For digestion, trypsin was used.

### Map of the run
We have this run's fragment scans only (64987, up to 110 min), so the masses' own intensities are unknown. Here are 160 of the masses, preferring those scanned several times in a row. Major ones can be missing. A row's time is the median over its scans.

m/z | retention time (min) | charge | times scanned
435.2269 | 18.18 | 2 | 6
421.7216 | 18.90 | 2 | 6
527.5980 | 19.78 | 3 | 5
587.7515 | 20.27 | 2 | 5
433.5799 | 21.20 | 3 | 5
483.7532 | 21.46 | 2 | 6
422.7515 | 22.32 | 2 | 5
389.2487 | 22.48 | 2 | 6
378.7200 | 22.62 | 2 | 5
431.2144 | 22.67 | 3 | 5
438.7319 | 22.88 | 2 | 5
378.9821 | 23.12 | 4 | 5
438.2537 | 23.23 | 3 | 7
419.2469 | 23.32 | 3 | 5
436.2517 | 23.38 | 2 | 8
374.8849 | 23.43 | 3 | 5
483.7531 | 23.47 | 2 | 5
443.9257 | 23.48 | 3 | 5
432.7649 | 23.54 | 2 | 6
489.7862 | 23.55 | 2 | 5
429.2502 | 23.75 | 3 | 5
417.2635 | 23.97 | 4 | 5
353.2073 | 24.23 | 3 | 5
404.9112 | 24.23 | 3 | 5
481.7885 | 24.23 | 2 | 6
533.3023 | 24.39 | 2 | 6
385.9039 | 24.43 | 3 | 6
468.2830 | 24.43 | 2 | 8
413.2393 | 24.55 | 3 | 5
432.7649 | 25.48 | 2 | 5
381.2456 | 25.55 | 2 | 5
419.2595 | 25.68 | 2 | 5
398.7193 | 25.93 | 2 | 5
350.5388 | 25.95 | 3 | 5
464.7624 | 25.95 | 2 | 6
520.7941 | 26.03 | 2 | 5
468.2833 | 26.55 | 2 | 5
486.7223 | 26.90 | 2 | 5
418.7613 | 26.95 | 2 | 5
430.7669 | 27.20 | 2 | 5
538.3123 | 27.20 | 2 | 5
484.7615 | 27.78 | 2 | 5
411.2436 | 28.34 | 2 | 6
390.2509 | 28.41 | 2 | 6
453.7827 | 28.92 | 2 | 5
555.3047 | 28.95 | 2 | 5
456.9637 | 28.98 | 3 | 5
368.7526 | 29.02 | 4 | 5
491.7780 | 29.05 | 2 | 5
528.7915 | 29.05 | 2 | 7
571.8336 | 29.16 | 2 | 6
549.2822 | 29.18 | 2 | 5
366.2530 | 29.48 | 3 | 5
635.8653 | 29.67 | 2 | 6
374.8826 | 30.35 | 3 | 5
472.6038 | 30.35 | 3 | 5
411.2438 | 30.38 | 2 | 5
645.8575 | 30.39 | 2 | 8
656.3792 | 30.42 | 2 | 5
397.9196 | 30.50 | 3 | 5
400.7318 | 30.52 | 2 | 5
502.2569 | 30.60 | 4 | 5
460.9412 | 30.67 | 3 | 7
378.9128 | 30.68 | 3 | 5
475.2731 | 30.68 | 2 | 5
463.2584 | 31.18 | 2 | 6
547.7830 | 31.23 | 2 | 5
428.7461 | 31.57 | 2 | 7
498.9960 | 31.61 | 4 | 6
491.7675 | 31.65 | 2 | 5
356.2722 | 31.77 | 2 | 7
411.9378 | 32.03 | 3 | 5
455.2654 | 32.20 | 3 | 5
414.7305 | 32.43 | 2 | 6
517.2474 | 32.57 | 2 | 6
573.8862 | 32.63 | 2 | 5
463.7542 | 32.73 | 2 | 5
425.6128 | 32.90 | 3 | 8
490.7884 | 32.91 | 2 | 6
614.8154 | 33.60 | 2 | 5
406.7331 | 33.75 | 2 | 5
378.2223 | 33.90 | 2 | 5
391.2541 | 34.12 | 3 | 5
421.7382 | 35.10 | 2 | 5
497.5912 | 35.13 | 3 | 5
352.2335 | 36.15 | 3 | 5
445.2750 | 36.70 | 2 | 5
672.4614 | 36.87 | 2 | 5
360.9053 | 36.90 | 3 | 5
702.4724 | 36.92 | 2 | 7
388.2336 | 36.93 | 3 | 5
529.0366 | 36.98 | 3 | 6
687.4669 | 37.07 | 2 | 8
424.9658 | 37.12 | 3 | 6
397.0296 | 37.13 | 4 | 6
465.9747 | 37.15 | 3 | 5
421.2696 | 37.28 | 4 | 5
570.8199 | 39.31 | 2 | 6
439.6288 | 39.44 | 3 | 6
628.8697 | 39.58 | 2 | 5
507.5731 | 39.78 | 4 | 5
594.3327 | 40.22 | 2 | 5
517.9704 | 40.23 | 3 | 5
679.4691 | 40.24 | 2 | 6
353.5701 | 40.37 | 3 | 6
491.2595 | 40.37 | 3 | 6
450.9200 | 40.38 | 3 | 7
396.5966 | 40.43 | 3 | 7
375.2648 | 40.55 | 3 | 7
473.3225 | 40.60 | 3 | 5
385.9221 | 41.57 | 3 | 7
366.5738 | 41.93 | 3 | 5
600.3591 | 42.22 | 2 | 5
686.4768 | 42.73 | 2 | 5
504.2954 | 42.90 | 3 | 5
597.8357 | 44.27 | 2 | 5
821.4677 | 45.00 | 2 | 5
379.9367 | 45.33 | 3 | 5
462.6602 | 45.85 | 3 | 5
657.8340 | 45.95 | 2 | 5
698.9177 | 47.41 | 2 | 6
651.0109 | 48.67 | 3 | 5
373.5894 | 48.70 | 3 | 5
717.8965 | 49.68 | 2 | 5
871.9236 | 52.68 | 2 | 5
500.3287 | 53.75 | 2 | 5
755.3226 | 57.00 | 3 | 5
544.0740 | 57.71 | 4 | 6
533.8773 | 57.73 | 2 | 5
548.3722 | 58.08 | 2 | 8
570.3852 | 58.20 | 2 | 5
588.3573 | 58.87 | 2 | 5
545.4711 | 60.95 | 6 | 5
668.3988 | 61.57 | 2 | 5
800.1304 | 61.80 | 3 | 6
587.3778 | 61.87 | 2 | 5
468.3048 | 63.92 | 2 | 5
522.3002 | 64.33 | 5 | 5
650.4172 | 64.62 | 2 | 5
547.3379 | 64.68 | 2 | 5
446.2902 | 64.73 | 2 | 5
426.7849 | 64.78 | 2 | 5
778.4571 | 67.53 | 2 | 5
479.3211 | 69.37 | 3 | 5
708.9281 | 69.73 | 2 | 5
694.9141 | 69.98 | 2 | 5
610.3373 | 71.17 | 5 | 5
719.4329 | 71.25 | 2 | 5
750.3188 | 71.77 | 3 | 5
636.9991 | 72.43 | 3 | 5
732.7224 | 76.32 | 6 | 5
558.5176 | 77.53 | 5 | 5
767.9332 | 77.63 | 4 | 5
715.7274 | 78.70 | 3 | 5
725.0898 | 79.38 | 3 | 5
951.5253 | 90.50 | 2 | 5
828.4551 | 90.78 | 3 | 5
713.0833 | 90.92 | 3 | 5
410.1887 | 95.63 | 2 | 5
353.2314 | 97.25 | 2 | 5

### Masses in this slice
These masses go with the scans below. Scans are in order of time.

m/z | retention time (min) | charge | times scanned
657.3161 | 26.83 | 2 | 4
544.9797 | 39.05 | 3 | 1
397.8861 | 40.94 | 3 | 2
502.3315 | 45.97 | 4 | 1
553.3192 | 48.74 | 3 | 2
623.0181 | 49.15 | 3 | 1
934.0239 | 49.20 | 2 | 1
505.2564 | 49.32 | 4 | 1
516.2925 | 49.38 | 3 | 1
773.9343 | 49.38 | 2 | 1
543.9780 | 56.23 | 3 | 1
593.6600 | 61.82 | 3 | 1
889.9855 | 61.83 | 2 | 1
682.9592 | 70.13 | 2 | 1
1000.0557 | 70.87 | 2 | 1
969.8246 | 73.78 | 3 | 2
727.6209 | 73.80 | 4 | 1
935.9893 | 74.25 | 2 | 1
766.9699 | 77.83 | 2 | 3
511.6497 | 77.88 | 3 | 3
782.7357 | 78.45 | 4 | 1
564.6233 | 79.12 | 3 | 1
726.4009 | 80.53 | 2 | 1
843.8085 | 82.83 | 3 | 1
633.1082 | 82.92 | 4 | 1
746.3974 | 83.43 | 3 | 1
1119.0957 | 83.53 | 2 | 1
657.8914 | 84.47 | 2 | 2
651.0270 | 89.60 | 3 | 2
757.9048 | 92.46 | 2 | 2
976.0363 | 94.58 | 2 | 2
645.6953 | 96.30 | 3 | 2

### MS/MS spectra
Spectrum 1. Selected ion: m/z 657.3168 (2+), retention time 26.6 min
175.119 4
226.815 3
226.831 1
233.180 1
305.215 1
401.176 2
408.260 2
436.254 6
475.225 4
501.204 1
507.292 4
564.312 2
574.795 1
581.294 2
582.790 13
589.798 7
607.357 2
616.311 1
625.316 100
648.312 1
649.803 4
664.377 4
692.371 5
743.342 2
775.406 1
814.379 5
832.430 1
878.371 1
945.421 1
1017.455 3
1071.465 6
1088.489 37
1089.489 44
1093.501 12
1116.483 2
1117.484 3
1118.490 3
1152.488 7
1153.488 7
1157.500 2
Possible sequences: {"(+304.21)-MAGQM(+15.99)GNER": "90%"}
Assignments:
- 175.119: y1
- 305.215: whole tag
- 401.176: y3-NH3
- 408.260: a1
- 436.254: b1
- 475.225: y4
- 507.292: b2
- 564.312: b3
- 625.316: precursor-CH4SO 2+
- 648.312: precursor-H2O 2+
- 664.377: a4
- 692.371: b4
- 743.342: y7-CH4SO
- 775.406: b5-CH4SO
- 814.379: y8-CH4SO
- 832.430: b6-CH4SO
- 878.371: y8

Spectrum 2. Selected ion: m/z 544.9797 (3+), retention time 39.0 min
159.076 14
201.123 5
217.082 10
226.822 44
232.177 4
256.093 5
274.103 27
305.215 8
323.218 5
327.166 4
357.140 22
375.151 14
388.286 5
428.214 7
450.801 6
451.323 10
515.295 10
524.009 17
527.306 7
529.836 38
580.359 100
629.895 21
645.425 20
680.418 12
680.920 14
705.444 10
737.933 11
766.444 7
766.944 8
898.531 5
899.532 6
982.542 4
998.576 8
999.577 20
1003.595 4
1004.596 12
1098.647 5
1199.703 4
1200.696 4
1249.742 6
Possible sequences: {"TGDTVTGTVRPPK(+304.21)": "99%"}
Assignments:
- 159.076: b2
- 201.123: int TV
- 217.082: int DT
- 256.093: b3-H2O
- 274.103: b3
- 305.215: whole tag
- 323.218: y3 2+
- 357.140: b4-H2O
- 375.151: b4
- 450.801: y5 2+
- 451.323: y1
- 529.836: y7 2+
- 580.359: y8 2+
- 629.895: y9 2+
- 645.425: y3
- 680.418: y10 2+
- 680.920: y10 2+ isotope
- 737.933: y11 2+
- 766.444: y12 2+
- 766.944: y12 2+ isotope

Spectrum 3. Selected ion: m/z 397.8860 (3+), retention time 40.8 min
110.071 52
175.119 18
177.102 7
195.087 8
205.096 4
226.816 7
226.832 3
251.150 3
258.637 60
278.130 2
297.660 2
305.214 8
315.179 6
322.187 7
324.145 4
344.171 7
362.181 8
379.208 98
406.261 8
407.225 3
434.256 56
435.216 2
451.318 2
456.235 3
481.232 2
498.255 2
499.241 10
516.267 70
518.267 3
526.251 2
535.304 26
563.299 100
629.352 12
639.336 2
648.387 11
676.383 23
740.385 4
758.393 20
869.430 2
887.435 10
Possible sequences: {"(+304.21)-EEIHGFR": "99%"}
Assignments:
- 110.071: imm. H
- 175.119: y1
- 177.102: int GF-CO
- 195.087: int HG
- 205.096: int GF
- 251.150: int IH
- 258.637: y4 2+
- 305.214: whole tag
- 315.179: y5 2+
- 322.187: y2
- 362.181: y3-NH3
- 379.208: y3
- 406.261: a1
- 407.225: b4 2+
- 434.256: b1
- 498.255: y4-H2O
- 499.241: y4-NH3
- 516.267: y4
- 535.304: a2
- 563.299: b2
- 629.352: y5
- 648.387: a3
- 676.383: b3
- 740.385: y6-H2O
- 758.393: y6

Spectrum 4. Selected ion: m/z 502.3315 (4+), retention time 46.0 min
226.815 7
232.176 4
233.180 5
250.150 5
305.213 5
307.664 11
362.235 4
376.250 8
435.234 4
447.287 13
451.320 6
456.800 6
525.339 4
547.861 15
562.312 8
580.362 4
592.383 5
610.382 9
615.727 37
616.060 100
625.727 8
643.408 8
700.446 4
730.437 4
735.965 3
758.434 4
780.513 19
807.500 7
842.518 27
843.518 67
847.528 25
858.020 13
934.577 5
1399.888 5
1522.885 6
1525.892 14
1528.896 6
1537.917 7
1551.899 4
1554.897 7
Possible sequences: {"(+304.21)-AAPVIRPNK(+304.21)K(+304.21)": "90%"}
Assignments:
- 305.213: whole tag
- 376.250: b1
- 447.287: b2
- 451.320: y1
- 456.800: b6 2+
- 547.861: y4 2+
- 643.408: b4
- 780.513: y8 2+

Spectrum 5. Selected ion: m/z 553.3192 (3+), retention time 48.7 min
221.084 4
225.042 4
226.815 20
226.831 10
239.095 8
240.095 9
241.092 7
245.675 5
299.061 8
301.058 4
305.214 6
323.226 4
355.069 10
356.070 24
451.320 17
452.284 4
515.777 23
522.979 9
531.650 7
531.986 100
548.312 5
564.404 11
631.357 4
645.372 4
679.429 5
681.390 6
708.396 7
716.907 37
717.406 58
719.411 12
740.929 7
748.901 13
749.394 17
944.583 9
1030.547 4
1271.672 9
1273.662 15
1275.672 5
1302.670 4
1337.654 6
Possible sequences: {"(+304.21)-M(+15.99)RIEEDLK(+304.21)": "90%"}
Assignments:
- 305.214: whole tag
- 451.320: y1
- 531.986: precursor-CH4SO 3+
- 564.404: y2
- 679.429: y3
- 1030.547: b6-CH4SO

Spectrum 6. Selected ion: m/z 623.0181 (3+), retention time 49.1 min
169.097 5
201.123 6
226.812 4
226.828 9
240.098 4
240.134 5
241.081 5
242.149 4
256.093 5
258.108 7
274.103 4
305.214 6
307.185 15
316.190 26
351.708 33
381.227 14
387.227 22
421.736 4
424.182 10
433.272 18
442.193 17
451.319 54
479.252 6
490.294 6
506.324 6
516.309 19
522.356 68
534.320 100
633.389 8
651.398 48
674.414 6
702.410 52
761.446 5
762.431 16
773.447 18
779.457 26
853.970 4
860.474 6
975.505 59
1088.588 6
Possible sequences: {"(+304.21)-GATPAASDIQEAK(+304.21)": "99%"}
Assignments:
- 169.097: int PA
- 240.098: int QE-H2O
- 240.134: int PAA
- 242.149: int IQ
- 256.093: int ASD-H2O
- 258.108: int QE
- 274.103: int ASD
- 305.214: whole tag
- 381.227: y4-H2O 2+
- 433.272: b2
- 442.193: int PAASD
- 451.319: y1
- 506.324: a3
- 516.309: b3-H2O
- 522.356: y2
- 534.320: b3
- 633.389: y3-H2O
- 651.398: y3
- 674.414: a5
- 702.410: b5
- 761.446: y4-H2O
- 762.431: y4-NH3
- 773.447: b6
- 779.457: y4
- 860.474: b7
- 975.505: b8
- 1088.588: b9

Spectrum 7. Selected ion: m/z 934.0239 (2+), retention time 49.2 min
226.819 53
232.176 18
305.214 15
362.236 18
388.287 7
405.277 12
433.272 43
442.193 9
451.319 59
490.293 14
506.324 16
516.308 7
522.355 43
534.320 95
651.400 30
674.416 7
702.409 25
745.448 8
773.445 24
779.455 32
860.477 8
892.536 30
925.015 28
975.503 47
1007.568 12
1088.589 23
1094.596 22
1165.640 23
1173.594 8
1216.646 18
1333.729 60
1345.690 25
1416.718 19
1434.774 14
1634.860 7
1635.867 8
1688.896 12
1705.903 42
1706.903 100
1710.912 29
The same neutral mass as scan 6, in a different charge state and at about the same time. Shared peaks include that scan's b6, b7, b8, b9, y1, y2, y3 and y4.
Possible sequences: {"(+304.21)-GATPAASDIQEAK(+304.21)": "99%"}
Assignments:
- 305.214: whole tag
- 362.236: b1
- 405.277: a2
- 433.272: b2
- 442.193: int PAASD
- 451.319: y1
- 506.324: a3
- 516.308: b3-H2O
- 522.355: y2
- 534.320: b3
- 651.400: y3
- 674.416: a5
- 702.409: b5
- 745.448: a6
- 773.445: b6
- 779.455: y4
- 860.477: b7
- 892.536: y5
- 925.015: precursor-H2O 2+
- 975.503: b8
- 1007.568: y6
- 1088.589: b9
- 1094.596: y7
- 1165.640: y8
- 1216.646: b10
- 1333.729: y10
- 1345.690: b11
- 1416.718: b12
- 1434.774: y11

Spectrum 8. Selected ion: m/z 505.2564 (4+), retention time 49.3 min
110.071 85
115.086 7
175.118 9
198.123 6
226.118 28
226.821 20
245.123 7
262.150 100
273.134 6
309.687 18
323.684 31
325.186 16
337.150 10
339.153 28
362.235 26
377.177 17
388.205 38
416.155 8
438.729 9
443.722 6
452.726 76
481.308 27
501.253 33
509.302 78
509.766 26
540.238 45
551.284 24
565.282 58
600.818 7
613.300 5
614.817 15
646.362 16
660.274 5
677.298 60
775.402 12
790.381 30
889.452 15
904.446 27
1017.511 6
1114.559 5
Possible sequences: {"(+304.21)-GFHEEPQVLHYDSR": "99%"}
Assignments:
- 110.071: imm. H
- 175.118: y1
- 198.123: int PQ-CO
- 226.118: int PQ
- 245.123: y2-NH3
- 262.150: y2
- 323.684: b3 2+
- 325.186: int PQV
- 339.153: y5 2+
- 362.235: b1
- 377.177: y3
- 388.205: b4 2+
- 416.155: int HYD
- 443.722: b5-H2O 2+
- 452.726: b5 2+
- 481.308: a2
- 501.253: b6 2+
- 509.302: b2
- 540.238: y4
- 565.282: b7 2+
- 613.300: y10-H2O 2+
- 614.817: b8 2+
- 646.362: b3
- 660.274: y5-NH3
- 677.298: y5
- 775.402: b4
- 790.381: y6
- 889.452: y7
- 904.446: b5
- 1017.511: y8
- 1114.559: y9

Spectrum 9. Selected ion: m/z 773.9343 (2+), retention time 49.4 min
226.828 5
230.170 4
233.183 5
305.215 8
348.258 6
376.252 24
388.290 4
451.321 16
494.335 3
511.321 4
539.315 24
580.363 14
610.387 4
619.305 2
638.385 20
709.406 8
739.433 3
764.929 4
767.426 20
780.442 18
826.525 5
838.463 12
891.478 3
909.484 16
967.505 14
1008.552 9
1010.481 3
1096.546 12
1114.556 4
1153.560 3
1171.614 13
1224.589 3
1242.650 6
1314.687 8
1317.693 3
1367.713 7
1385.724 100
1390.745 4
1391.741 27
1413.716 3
Possible sequences: {"(+304.21)-AYVEAEEK(+304.21)": "99%"}
Assignments:
- 305.215: whole tag
- 348.258: a1
- 376.252: b1
- 451.321: y1
- 511.321: a2
- 539.315: b2
- 580.363: y2
- 610.387: a3
- 638.385: b3
- 709.406: y3
- 739.433: a4
- 764.929: precursor-H2O 2+
- 767.426: b4
- 780.442: y4
- 838.463: b5
- 891.478: y5-H2O
- 909.484: y5
- 967.505: b6
- 1008.552: y6
- 1096.546: b7
- 1171.614: y7

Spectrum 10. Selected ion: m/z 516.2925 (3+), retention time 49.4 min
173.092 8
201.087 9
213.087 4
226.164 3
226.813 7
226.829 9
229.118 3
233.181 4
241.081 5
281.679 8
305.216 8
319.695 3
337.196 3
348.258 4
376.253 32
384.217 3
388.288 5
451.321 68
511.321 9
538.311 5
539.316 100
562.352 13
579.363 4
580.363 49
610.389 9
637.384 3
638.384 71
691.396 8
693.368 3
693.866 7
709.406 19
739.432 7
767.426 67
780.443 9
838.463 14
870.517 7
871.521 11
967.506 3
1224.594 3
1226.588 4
The same neutral mass as scan 9, in a different charge state and at about the same time. Recurring here: scan 9's b3, b4, b5, b6, y1, y2, y3 and y4.
Possible sequences: {"(+304.21)-AYVEAEEK(+304.21)": "99%"}
Assignments:
- 173.092: int EA-CO
- 201.087: int EA
- 226.164: y1 2+
- 229.118: int VE
- 281.679: y2-H2O 2+
- 305.216: whole tag
- 348.258: a1
- 376.253: b1
- 451.321: y1
- 511.321: a2
- 539.316: b2
- 562.352: y2-H2O
- 580.363: y2
- 610.389: a3
- 638.384: b3
- 691.396: y3-H2O
- 709.406: y3
- 739.432: a4
- 767.426: b4
- 780.443: y4
- 838.463: b5
- 967.506: b6

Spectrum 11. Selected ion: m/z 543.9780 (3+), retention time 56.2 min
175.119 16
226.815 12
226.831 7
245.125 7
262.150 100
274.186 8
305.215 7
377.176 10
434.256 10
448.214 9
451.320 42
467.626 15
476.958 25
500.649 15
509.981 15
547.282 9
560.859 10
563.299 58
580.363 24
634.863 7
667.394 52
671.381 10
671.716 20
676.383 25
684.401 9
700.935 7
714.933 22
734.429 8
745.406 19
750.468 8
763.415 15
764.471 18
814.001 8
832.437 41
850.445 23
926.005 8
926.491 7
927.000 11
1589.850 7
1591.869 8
Possible sequences: {"(+304.21)-EELSSISEK(+304.21)": "99%"}
Assignments:
- 305.215: whole tag
- 434.256: b1
- 451.320: y1
- 563.299: b2
- 580.363: y2
- 667.394: y3
- 676.383: b3
- 745.406: b4-H2O
- 763.415: b4
- 832.437: b5-H2O
- 850.445: b5

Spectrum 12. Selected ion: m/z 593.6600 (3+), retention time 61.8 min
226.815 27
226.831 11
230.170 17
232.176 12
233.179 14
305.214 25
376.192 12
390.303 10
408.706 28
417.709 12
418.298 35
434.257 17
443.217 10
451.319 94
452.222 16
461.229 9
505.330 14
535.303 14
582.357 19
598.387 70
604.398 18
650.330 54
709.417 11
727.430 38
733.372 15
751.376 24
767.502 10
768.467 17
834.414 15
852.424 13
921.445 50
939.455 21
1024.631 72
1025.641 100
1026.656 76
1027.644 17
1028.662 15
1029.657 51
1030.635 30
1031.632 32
Possible sequences: {"(+304.21)-ETDTTSLEFK(+304.21)": "99%"}
Assignments:
- 305.214: whole tag
- 434.257: b1
- 451.319: y1
- 535.303: b2
- 598.387: y2
- 650.330: b3
- 709.417: y3-H2O
- 727.430: y3
- 733.372: b4-H2O
- 751.376: b4
- 834.414: b5-H2O
- 852.424: b5
- 921.445: b6-H2O
- 939.455: b6

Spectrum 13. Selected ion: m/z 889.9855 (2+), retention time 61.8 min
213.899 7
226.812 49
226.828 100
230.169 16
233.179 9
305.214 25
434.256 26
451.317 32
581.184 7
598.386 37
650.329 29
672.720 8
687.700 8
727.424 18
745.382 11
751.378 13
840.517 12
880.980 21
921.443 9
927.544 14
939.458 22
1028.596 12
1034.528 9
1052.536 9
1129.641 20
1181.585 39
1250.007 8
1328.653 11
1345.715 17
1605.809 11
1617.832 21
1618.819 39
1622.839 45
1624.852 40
The same neutral mass as scan 12, at another charge and at about the same time. Shared peaks include that scan's b1, b3, b4, b6, y1, y2 and y3.
Possible sequences: {"(+304.21)-ETDTTSLEFK(+304.21)": "99%"}
Assignments:
- 305.214: whole tag
- 434.256: b1
- 451.317: y1
- 598.386: y2
- 650.329: b3
- 727.424: y3
- 751.378: b4
- 840.517: y4
- 880.980: precursor-H2O 2+
- 921.443: b6-H2O
- 927.544: y5
- 939.458: b6
- 1028.596: y6
- 1034.528: b7-H2O
- 1052.536: b7
- 1129.641: y7
- 1181.585: b8
- 1328.653: b9
- 1345.715: y9

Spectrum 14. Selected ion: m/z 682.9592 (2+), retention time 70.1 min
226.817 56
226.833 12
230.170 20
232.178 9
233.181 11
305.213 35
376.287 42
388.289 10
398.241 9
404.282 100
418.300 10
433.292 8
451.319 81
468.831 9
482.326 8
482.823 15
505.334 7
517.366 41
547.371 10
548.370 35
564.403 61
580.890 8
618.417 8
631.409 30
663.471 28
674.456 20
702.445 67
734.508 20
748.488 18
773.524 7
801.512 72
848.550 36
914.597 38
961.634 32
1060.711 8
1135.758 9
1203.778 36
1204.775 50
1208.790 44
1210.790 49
Possible sequences: {"(+304.21)-VINAVIK(+304.21)": "99%"}
Assignments:
- 305.213: whole tag
- 376.287: a1
- 398.241: int INAV
- 404.282: b1
- 451.319: y1
- 517.366: b2
- 547.371: y2-NH3
- 564.403: y2
- 631.409: b3
- 663.471: y3
- 702.445: b4
- 734.508: y4
- 801.512: b5
- 848.550: y5
- 914.597: b6
- 961.634: y6

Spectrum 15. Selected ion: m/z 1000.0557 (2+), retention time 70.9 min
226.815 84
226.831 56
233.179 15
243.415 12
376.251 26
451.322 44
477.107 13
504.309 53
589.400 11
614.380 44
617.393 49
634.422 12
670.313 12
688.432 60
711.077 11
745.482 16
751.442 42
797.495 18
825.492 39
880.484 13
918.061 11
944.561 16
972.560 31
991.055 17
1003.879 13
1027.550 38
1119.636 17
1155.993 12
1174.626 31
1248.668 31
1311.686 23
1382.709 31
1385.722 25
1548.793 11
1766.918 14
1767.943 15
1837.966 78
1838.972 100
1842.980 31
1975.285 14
Possible sequences: {"(+304.21)-AQIAHFFEHYK(+304.21)": "99%"}
Assignments:
- 376.251: b1
- 451.322: y1
- 504.309: b2
- 589.400: a3
- 614.380: y2
- 617.393: b3
- 688.432: b4
- 751.442: y3
- 797.495: a5
- 825.492: b5
- 880.484: y4
- 944.561: a6
- 972.560: b6
- 991.055: precursor-H2O 2+
- 1027.550: y5
- 1119.636: b7
- 1174.626: y6
- 1248.668: b8
- 1311.686: y7
- 1382.709: y8
- 1385.722: b9
- 1548.793: b10

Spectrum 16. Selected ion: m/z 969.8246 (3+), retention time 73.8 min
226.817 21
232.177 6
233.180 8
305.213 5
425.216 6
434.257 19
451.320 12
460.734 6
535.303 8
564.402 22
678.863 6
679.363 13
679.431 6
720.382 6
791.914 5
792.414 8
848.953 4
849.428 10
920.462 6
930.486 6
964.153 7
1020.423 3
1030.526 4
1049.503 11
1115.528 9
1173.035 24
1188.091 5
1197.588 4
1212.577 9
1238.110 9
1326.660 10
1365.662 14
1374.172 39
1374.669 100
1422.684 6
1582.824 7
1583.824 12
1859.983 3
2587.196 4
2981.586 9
Possible sequences: {"(+304.21)-ETGQEAEYLPEGYRWDDLK(+304.21)": "99%"}
Assignments:
- 305.213: whole tag
- 434.257: b1
- 451.320: y1
- 535.303: b2
- 564.402: y2
- 678.863: y8 2+
- 679.431: y3
- 720.382: b4
- 791.914: y10 2+
- 792.414: y10 2+ isotope
- 849.428: b5
- 920.462: b6
- 964.153: precursor-NH3 3+
- 1049.503: b7
- 1212.577: b8
- 1582.824: y10
- 1583.824: y10 isotope

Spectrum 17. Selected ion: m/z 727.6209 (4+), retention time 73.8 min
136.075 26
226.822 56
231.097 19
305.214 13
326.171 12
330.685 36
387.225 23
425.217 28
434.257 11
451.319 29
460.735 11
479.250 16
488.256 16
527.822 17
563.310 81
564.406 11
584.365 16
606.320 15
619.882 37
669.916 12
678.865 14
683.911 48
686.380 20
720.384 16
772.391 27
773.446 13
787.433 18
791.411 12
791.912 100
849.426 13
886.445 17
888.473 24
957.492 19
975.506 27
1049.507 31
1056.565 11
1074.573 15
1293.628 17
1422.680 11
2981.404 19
The same neutral mass as scan 16, in a different charge state and at about the same time. The peaks in common include that scan's b1, b4, b5, b7, y1, y2, y8 2+ and y10 2+.
Possible sequences: {"(+304.21)-ETGQEAEYLPEGYRWDDLK(+304.21)": "99%"}
Assignments:
- 136.075: imm. Y
- 305.214: whole tag
- 434.257: b1
- 451.319: y1
- 564.406: y2
- 678.865: y8 2+
- 720.384: b4
- 791.912: y10 2+
- 849.426: b5
- 1049.507: b7

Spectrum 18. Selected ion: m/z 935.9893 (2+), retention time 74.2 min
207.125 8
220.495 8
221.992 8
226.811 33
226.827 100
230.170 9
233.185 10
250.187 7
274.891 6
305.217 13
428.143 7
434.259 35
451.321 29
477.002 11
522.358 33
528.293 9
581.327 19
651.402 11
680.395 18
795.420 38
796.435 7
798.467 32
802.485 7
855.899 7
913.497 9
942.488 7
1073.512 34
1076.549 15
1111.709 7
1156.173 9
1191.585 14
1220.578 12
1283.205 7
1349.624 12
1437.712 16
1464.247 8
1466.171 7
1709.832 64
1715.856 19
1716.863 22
Possible sequences: {"(+304.21)-EFVDYDFEAK(+304.21)": "99%"}
Assignments:
- 305.217: whole tag
- 434.259: b1
- 451.321: y1
- 522.358: y2
- 581.327: b2
- 651.402: y3
- 680.395: b3
- 795.420: b4
- 798.467: y4
- 913.497: y5
- 1073.512: b6
- 1076.549: y6
- 1191.585: y7
- 1220.578: b7
- 1349.624: b8
- 1437.712: y9

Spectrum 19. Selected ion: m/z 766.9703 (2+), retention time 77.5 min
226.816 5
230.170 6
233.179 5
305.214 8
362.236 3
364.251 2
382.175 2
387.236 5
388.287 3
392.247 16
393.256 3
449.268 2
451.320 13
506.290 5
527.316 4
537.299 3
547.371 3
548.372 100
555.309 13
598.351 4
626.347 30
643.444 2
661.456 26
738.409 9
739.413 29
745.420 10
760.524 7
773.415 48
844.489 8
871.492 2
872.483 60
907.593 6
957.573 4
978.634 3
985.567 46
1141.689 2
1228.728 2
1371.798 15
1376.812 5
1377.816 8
Possible sequences: {"(+304.21)-SYAFVLPK(+304.21)": "99%"}
Assignments:
- 305.214: whole tag
- 364.251: a1
- 382.175: int YAF
- 392.247: b1
- 451.320: y1
- 527.316: a2
- 537.299: b2-H2O
- 548.372: y2
- 555.309: b2
- 598.351: a3
- 626.347: b3
- 643.444: y3-H2O
- 661.456: y3
- 745.420: a4
- 760.524: y4
- 773.415: b4
- 844.489: a5
- 872.483: b5
- 907.593: y5
- 957.573: a6
- 978.634: y6
- 985.567: b6
- 1141.689: y7

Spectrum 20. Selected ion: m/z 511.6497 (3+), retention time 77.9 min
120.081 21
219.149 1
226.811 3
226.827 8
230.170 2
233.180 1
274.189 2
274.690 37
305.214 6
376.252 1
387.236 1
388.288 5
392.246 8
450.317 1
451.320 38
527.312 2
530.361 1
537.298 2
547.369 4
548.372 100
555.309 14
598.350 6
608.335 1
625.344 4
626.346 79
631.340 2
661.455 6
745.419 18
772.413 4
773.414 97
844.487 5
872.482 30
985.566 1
Same neutral mass as scan 19, at another charge and at about the same time. Recurring here: that scan's b2, b3, b4, b5, b6, y1, y2 and y3.
Possible sequences: {"(+304.21)-SYAFVLPK(+304.21)": "99%"}
Assignments:
- 120.081: imm. F
- 274.690: y2 2+
- 305.214: whole tag
- 392.246: b1
- 451.320: y1
- 527.312: a2
- 530.361: y2-H2O
- 537.298: b2-H2O
- 548.372: y2
- 555.309: b2
- 598.350: a3
- 608.335: b3-H2O
- 626.346: b3
- 661.455: y3
- 745.419: a4
- 773.414: b4
- 844.487: a5
- 872.482: b5
- 985.566: b6

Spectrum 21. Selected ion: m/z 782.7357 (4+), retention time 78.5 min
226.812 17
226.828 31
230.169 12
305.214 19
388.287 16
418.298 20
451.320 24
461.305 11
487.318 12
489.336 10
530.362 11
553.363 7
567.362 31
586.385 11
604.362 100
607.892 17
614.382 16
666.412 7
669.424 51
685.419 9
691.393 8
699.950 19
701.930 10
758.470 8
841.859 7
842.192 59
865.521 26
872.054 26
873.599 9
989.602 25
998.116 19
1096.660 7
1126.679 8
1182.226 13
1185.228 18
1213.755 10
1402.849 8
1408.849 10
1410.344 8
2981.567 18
Possible sequences: {"(+304.21)-LADPK(+304.21)PTALVDLAK(+304.21)PAYK(+304.21)": "99%"}
Assignments:
- 305.214: whole tag
- 418.298: b1
- 451.320: y1
- 489.336: b2
- 530.362: int PK(+304.21)
- 567.362: b5 2+
- 604.362: b3
- 607.892: y5 2+
- 614.382: y2
- 666.412: b7 2+
- 685.419: y3
- 699.950: y7 2+
- 701.930: b8 2+
- 758.470: b9 2+
- 842.192: y15 3+
- 865.521: b11 2+
- 989.602: y13-NH3 2+
- 998.116: y13 2+
- 1402.849: b8

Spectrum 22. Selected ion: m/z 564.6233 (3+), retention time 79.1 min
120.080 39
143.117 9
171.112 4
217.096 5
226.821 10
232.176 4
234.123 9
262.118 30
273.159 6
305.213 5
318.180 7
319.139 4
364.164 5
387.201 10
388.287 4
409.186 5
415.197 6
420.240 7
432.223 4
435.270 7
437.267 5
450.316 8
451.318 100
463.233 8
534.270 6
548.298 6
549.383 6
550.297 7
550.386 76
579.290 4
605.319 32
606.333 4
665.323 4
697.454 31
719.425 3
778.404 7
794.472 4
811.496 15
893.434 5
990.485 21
Possible sequences: {"(+304.21)-DQGPPDLDDIFR": "99%"}
Assignments:
- 120.080: imm. F
- 305.213: whole tag
- 420.240: b1
- 435.270: y3
- 548.298: b2
- 550.297: y4
- 605.319: b3
- 665.323: y5
- 778.404: y6
- 893.434: y7
- 990.485: y8

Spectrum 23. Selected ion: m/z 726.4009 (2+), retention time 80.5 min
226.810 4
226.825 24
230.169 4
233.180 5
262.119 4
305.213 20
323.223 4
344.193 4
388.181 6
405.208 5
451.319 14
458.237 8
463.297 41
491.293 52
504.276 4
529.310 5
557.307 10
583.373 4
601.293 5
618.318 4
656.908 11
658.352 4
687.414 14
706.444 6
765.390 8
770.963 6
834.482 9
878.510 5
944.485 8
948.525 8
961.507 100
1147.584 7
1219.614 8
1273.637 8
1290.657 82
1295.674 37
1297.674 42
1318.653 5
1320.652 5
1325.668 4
Possible sequences: {"(+304.21)-WPVFNVTER": "99%"}
Assignments:
- 262.119: int FN
- 305.213: whole tag
- 344.193: int PVF
- 388.181: y3-NH3
- 405.208: y3
- 458.237: int PVFN
- 463.297: a1
- 491.293: b1
- 504.276: y4
- 557.307: int PVFNV
- 601.293: y5-NH3
- 618.318: y5
- 658.352: int PVFNVT
- 687.414: b3
- 765.390: y6
- 834.482: b4
- 944.485: y8-NH3
- 948.525: b5
- 961.507: y8

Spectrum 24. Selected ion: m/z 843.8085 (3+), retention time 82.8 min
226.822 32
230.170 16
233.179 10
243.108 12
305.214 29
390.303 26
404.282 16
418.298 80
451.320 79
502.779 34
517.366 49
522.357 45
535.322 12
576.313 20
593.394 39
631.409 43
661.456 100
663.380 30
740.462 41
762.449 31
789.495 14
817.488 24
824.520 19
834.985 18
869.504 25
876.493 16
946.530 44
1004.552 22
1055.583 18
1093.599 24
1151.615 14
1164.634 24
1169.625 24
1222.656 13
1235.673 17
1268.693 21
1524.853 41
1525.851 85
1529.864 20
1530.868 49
Possible sequences: {"(+304.21)-VMQVNQFAQLNQYPLK(+304.21)": "99%"}
Assignments:
- 305.214: whole tag
- 404.282: b1
- 451.320: y1
- 535.322: b2
- 661.456: y3
- 663.380: b3
- 762.449: b4
- 824.520: y4
- 876.493: b5
- 1004.552: b6
- 1151.615: b7
- 1222.656: b8

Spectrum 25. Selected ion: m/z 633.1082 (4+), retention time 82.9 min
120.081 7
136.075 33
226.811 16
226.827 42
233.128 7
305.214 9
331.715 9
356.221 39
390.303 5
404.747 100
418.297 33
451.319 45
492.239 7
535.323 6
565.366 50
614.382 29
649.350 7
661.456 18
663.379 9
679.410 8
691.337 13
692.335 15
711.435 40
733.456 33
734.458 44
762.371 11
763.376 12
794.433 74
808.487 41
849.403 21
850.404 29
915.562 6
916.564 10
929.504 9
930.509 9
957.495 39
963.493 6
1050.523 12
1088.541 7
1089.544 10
Same neutral mass as scan 24, in a different charge state and at about the same time. The peaks in common include that scan's b2, b3, y1 and y3.
Possible sequences: {"(+304.21)-VMQVNQFAQLNQYPLK(+304.21)": "90%"}
Assignments:
- 120.081: imm. F
- 136.075: imm. Y
- 305.214: whole tag
- 451.319: y1
- 535.323: b2
- 661.456: y3
- 663.379: b3
Likely interfering peptide: (+304.21)-IFPAISLSAAQETSR, charge 3, m/z 632.36; its peaks: y4 492.239, b2 565.366, y6 691.337, b4 733.456, y7 762.371, y8 849.403

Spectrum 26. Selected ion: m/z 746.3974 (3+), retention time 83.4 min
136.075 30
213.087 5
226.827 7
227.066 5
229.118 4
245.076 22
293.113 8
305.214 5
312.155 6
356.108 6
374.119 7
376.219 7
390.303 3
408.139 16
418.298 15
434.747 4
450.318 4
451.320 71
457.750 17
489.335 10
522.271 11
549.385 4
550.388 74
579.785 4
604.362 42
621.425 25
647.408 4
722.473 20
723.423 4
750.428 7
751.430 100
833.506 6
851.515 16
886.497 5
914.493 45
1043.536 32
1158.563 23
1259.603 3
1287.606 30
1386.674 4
Possible sequences: {"(+304.21)-IADFYEDEVETAVK(+304.21)": "99%"}
Assignments:
- 136.075: imm. Y
- 227.066: int ED-H2O
- 229.118: int EV
- 245.076: int ED
- 293.113: int YE
- 305.214: whole tag
- 356.108: int EDE-H2O
- 374.119: int EDE
- 390.303: a1
- 408.139: int YED
- 418.298: b1
- 451.320: y1
- 489.335: b2
- 550.388: y2
- 604.362: b3
- 621.425: y3
- 722.473: y4
- 751.430: b4
- 833.506: y5-H2O
- 851.515: y5
- 886.497: a5
- 914.493: b5
- 1043.536: b6
- 1158.563: b7
- 1259.603: a8
- 1287.606: b8
- 1386.674: b9

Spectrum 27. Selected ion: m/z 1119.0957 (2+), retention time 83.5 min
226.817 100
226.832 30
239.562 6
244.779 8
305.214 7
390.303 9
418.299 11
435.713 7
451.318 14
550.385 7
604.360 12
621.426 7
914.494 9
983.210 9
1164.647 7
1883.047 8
Same neutral mass as scan 26, at another charge and at about the same time. Recurring here: scan 26's b1, b3, b5, y1, y2 and y3.
Possible sequences: {"(+304.21)-IADFYEDEVETAVK(+304.21)": "90%"}
Assignments:
- 305.214: whole tag
- 390.303: a1
- 418.299: b1
- 451.318: y1
- 550.385: y2
- 604.360: b3
- 621.426: y3
- 914.494: b5

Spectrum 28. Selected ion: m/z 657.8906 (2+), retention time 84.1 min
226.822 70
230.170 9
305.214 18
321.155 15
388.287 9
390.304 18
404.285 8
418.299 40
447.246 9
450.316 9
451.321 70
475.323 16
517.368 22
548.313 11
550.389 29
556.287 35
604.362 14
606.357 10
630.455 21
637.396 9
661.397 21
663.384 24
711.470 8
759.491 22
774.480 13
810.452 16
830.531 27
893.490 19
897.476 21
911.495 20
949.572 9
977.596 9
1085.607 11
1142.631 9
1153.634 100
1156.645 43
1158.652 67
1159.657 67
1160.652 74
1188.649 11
Possible sequences: {"(+304.21)-IVLEAFYR": "65%", "(+304.21)-IVIEAFYR": "35%"}
Leucine and isoleucine cannot be told apart here.
Assignments for the leading candidate:
- 305.214: whole tag
- 321.155: y2-NH3
- 390.304: a1
- 418.299: b1
- 517.368: b2
- 556.287: y4
- 630.455: b3
- 759.491: b4
- 830.531: b5
- 897.476: y7
- 977.596: b6

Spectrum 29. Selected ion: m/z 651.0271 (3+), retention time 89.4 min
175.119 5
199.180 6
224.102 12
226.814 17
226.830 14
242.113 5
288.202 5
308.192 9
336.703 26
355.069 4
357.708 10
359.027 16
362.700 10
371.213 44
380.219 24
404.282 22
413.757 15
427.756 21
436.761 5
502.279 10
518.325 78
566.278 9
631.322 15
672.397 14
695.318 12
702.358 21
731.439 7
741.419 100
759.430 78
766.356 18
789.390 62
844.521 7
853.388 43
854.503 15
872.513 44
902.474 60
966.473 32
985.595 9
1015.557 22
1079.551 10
Possible sequences: {"(+304.21)-VNPGSIILSAEMM(+15.99)LR": "65%", "(+304.21)-VNPGSIILSAEM(+15.99)MLR": "35%"}
Positional isomers that this scan does not fully resolve.
Assignments for the leading candidate:
- 175.119: y1
- 224.102: int PGS-H2O
- 242.113: int PGS
- 288.202: y2
- 404.282: b1
- 502.279: y4-CH4SO
- 518.325: b2
- 566.278: y4
- 631.322: y5-CH4SO
- 672.397: b4
- 695.318: y5
- 702.358: y6-CH4SO
- 731.439: a5
- 741.419: b5-H2O
- 759.430: b5
- 766.356: y6
- 789.390: y7-CH4SO
- 844.521: a6
- 853.388: y7
- 854.503: b6-H2O
- 872.513: b6
- 902.474: y8-CH4SO
- 966.473: y8
- 985.595: b7
- 1015.557: y9-CH4SO
- 1079.551: y9

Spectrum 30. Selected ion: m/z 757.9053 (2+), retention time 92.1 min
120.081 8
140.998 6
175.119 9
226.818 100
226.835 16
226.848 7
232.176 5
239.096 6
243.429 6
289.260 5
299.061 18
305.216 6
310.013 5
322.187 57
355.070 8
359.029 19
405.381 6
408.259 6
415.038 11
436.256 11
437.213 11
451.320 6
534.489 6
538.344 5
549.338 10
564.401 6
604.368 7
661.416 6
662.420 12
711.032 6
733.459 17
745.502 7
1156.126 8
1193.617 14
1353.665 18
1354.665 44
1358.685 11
Possible sequences: {"(+304.21)-MLLAMVDDFR": "99%"}
Assignments:
- 120.081: imm. F
- 175.119: y1
- 305.216: whole tag
- 322.187: y2
- 408.259: a1
- 436.256: b1
- 437.213: y3
- 549.338: b2
- 662.420: b3
- 733.459: b4
- 1193.617: b8

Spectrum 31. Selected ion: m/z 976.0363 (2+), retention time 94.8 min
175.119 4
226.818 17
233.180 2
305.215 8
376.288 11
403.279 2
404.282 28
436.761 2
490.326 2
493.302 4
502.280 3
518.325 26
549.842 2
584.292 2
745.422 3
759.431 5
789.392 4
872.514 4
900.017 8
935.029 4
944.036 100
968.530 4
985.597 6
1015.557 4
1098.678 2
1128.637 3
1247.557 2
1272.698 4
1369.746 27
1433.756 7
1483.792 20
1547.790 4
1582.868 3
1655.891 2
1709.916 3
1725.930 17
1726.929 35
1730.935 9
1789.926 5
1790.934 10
Possible sequences: {"(+304.21)-VNPGSIILSAEMM(+15.99)LR": "55%", "(+304.21)-VNPGSIILSAEM(+15.99)MLR": "45%"}
Positional isomers that this scan does not fully resolve.
Assignments for the leading candidate:
- 175.119: y1
- 305.215: whole tag
- 376.288: a1
- 404.282: b1
- 490.326: a2
- 502.280: y4-CH4SO
- 518.325: b2
- 759.431: b5
- 789.392: y7-CH4SO
- 872.514: b6
- 944.036: precursor-CH4SO 2+
- 985.597: b7
- 1015.557: y9-CH4SO
- 1098.678: b8
- 1128.637: y10-CH4SO
- 1272.698: y12-CH4SO
- 1369.746: y13-CH4SO
- 1433.756: y13
- 1483.792: y14-CH4SO
- 1547.790: y14

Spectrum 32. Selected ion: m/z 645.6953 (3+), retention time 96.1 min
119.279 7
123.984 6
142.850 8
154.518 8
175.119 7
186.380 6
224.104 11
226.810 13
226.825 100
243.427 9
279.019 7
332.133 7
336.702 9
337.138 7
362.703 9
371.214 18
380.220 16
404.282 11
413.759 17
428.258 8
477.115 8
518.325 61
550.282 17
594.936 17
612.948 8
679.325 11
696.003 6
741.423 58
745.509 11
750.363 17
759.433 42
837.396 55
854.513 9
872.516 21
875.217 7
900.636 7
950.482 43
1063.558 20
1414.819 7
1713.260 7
Possible sequences: {"(+304.21)-VNPGSIILSAEMMLR": "99%"}
Assignments:
- 175.119: y1
- 404.282: b1
- 518.325: b2
- 550.282: y4
- 679.325: y5
- 741.423: b5-H2O
- 750.363: y6
- 759.433: b5
- 837.396: y7
- 854.513: b6-H2O
- 872.516: b6
- 950.482: y8
- 1063.558: y9

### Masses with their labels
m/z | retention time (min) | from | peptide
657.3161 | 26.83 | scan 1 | (+304.21)-MAGQM(+15.99)GNER
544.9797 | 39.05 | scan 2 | TGDTVTGTVRPPK(+304.21)
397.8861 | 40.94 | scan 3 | (+304.21)-EEIHGFR
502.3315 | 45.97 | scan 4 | (+304.21)-AAPVIRPNK(+304.21)K(+304.21)
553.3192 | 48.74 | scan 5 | (+304.21)-M(+15.99)RIEEDLK(+304.21)
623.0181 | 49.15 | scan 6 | (+304.21)-GATPAASDIQEAK(+304.21)
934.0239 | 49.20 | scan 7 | (+304.21)-GATPAASDIQEAK(+304.21)
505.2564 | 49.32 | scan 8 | (+304.21)-GFHEEPQVLHYDSR
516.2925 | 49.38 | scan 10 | (+304.21)-AYVEAEEK(+304.21)
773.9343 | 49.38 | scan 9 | (+304.21)-AYVEAEEK(+304.21)
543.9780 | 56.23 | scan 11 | (+304.21)-EELSSISEK(+304.21)
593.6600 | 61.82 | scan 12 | (+304.21)-ETDTTSLEFK(+304.21)
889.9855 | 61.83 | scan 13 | (+304.21)-ETDTTSLEFK(+304.21)
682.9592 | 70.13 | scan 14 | (+304.21)-VINAVIK(+304.21)
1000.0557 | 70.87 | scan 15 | (+304.21)-AQIAHFFEHYK(+304.21)
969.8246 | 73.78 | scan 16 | (+304.21)-ETGQEAEYLPEGYRWDDLK(+304.21)
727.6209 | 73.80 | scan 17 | (+304.21)-ETGQEAEYLPEGYRWDDLK(+304.21)
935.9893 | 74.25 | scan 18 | (+304.21)-EFVDYDFEAK(+304.21)
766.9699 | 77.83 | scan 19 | (+304.21)-SYAFVLPK(+304.21)
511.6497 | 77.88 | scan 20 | (+304.21)-SYAFVLPK(+304.21)
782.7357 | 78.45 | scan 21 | (+304.21)-LADPK(+304.21)PTALVDLAK(+304.21)PAYK(+304.21)
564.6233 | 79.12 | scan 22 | (+304.21)-DQGPPDLDDIFR
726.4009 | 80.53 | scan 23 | (+304.21)-WPVFNVTER
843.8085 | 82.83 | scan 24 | (+304.21)-VMQVNQFAQLNQYPLK(+304.21)
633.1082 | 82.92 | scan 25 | (+304.21)-VMQVNQFAQLNQYPLK(+304.21)
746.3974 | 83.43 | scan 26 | (+304.21)-IADFYEDEVETAVK(+304.21)
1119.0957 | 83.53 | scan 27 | (+304.21)-IADFYEDEVETAVK(+304.21)
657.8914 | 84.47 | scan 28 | (+304.21)-IVLEAFYR (I or L uncertain)
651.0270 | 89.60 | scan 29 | (+304.21)-VNPGSIILSAEMM(+15.99)LR (site uncertain)
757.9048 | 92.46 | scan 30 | (+304.21)-MLLAMVDDFR
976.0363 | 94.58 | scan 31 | (+304.21)-VNPGSIILSAEMM(+15.99)LR (site uncertain)
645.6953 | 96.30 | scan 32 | (+304.21)-VNPGSIILSAEMMLR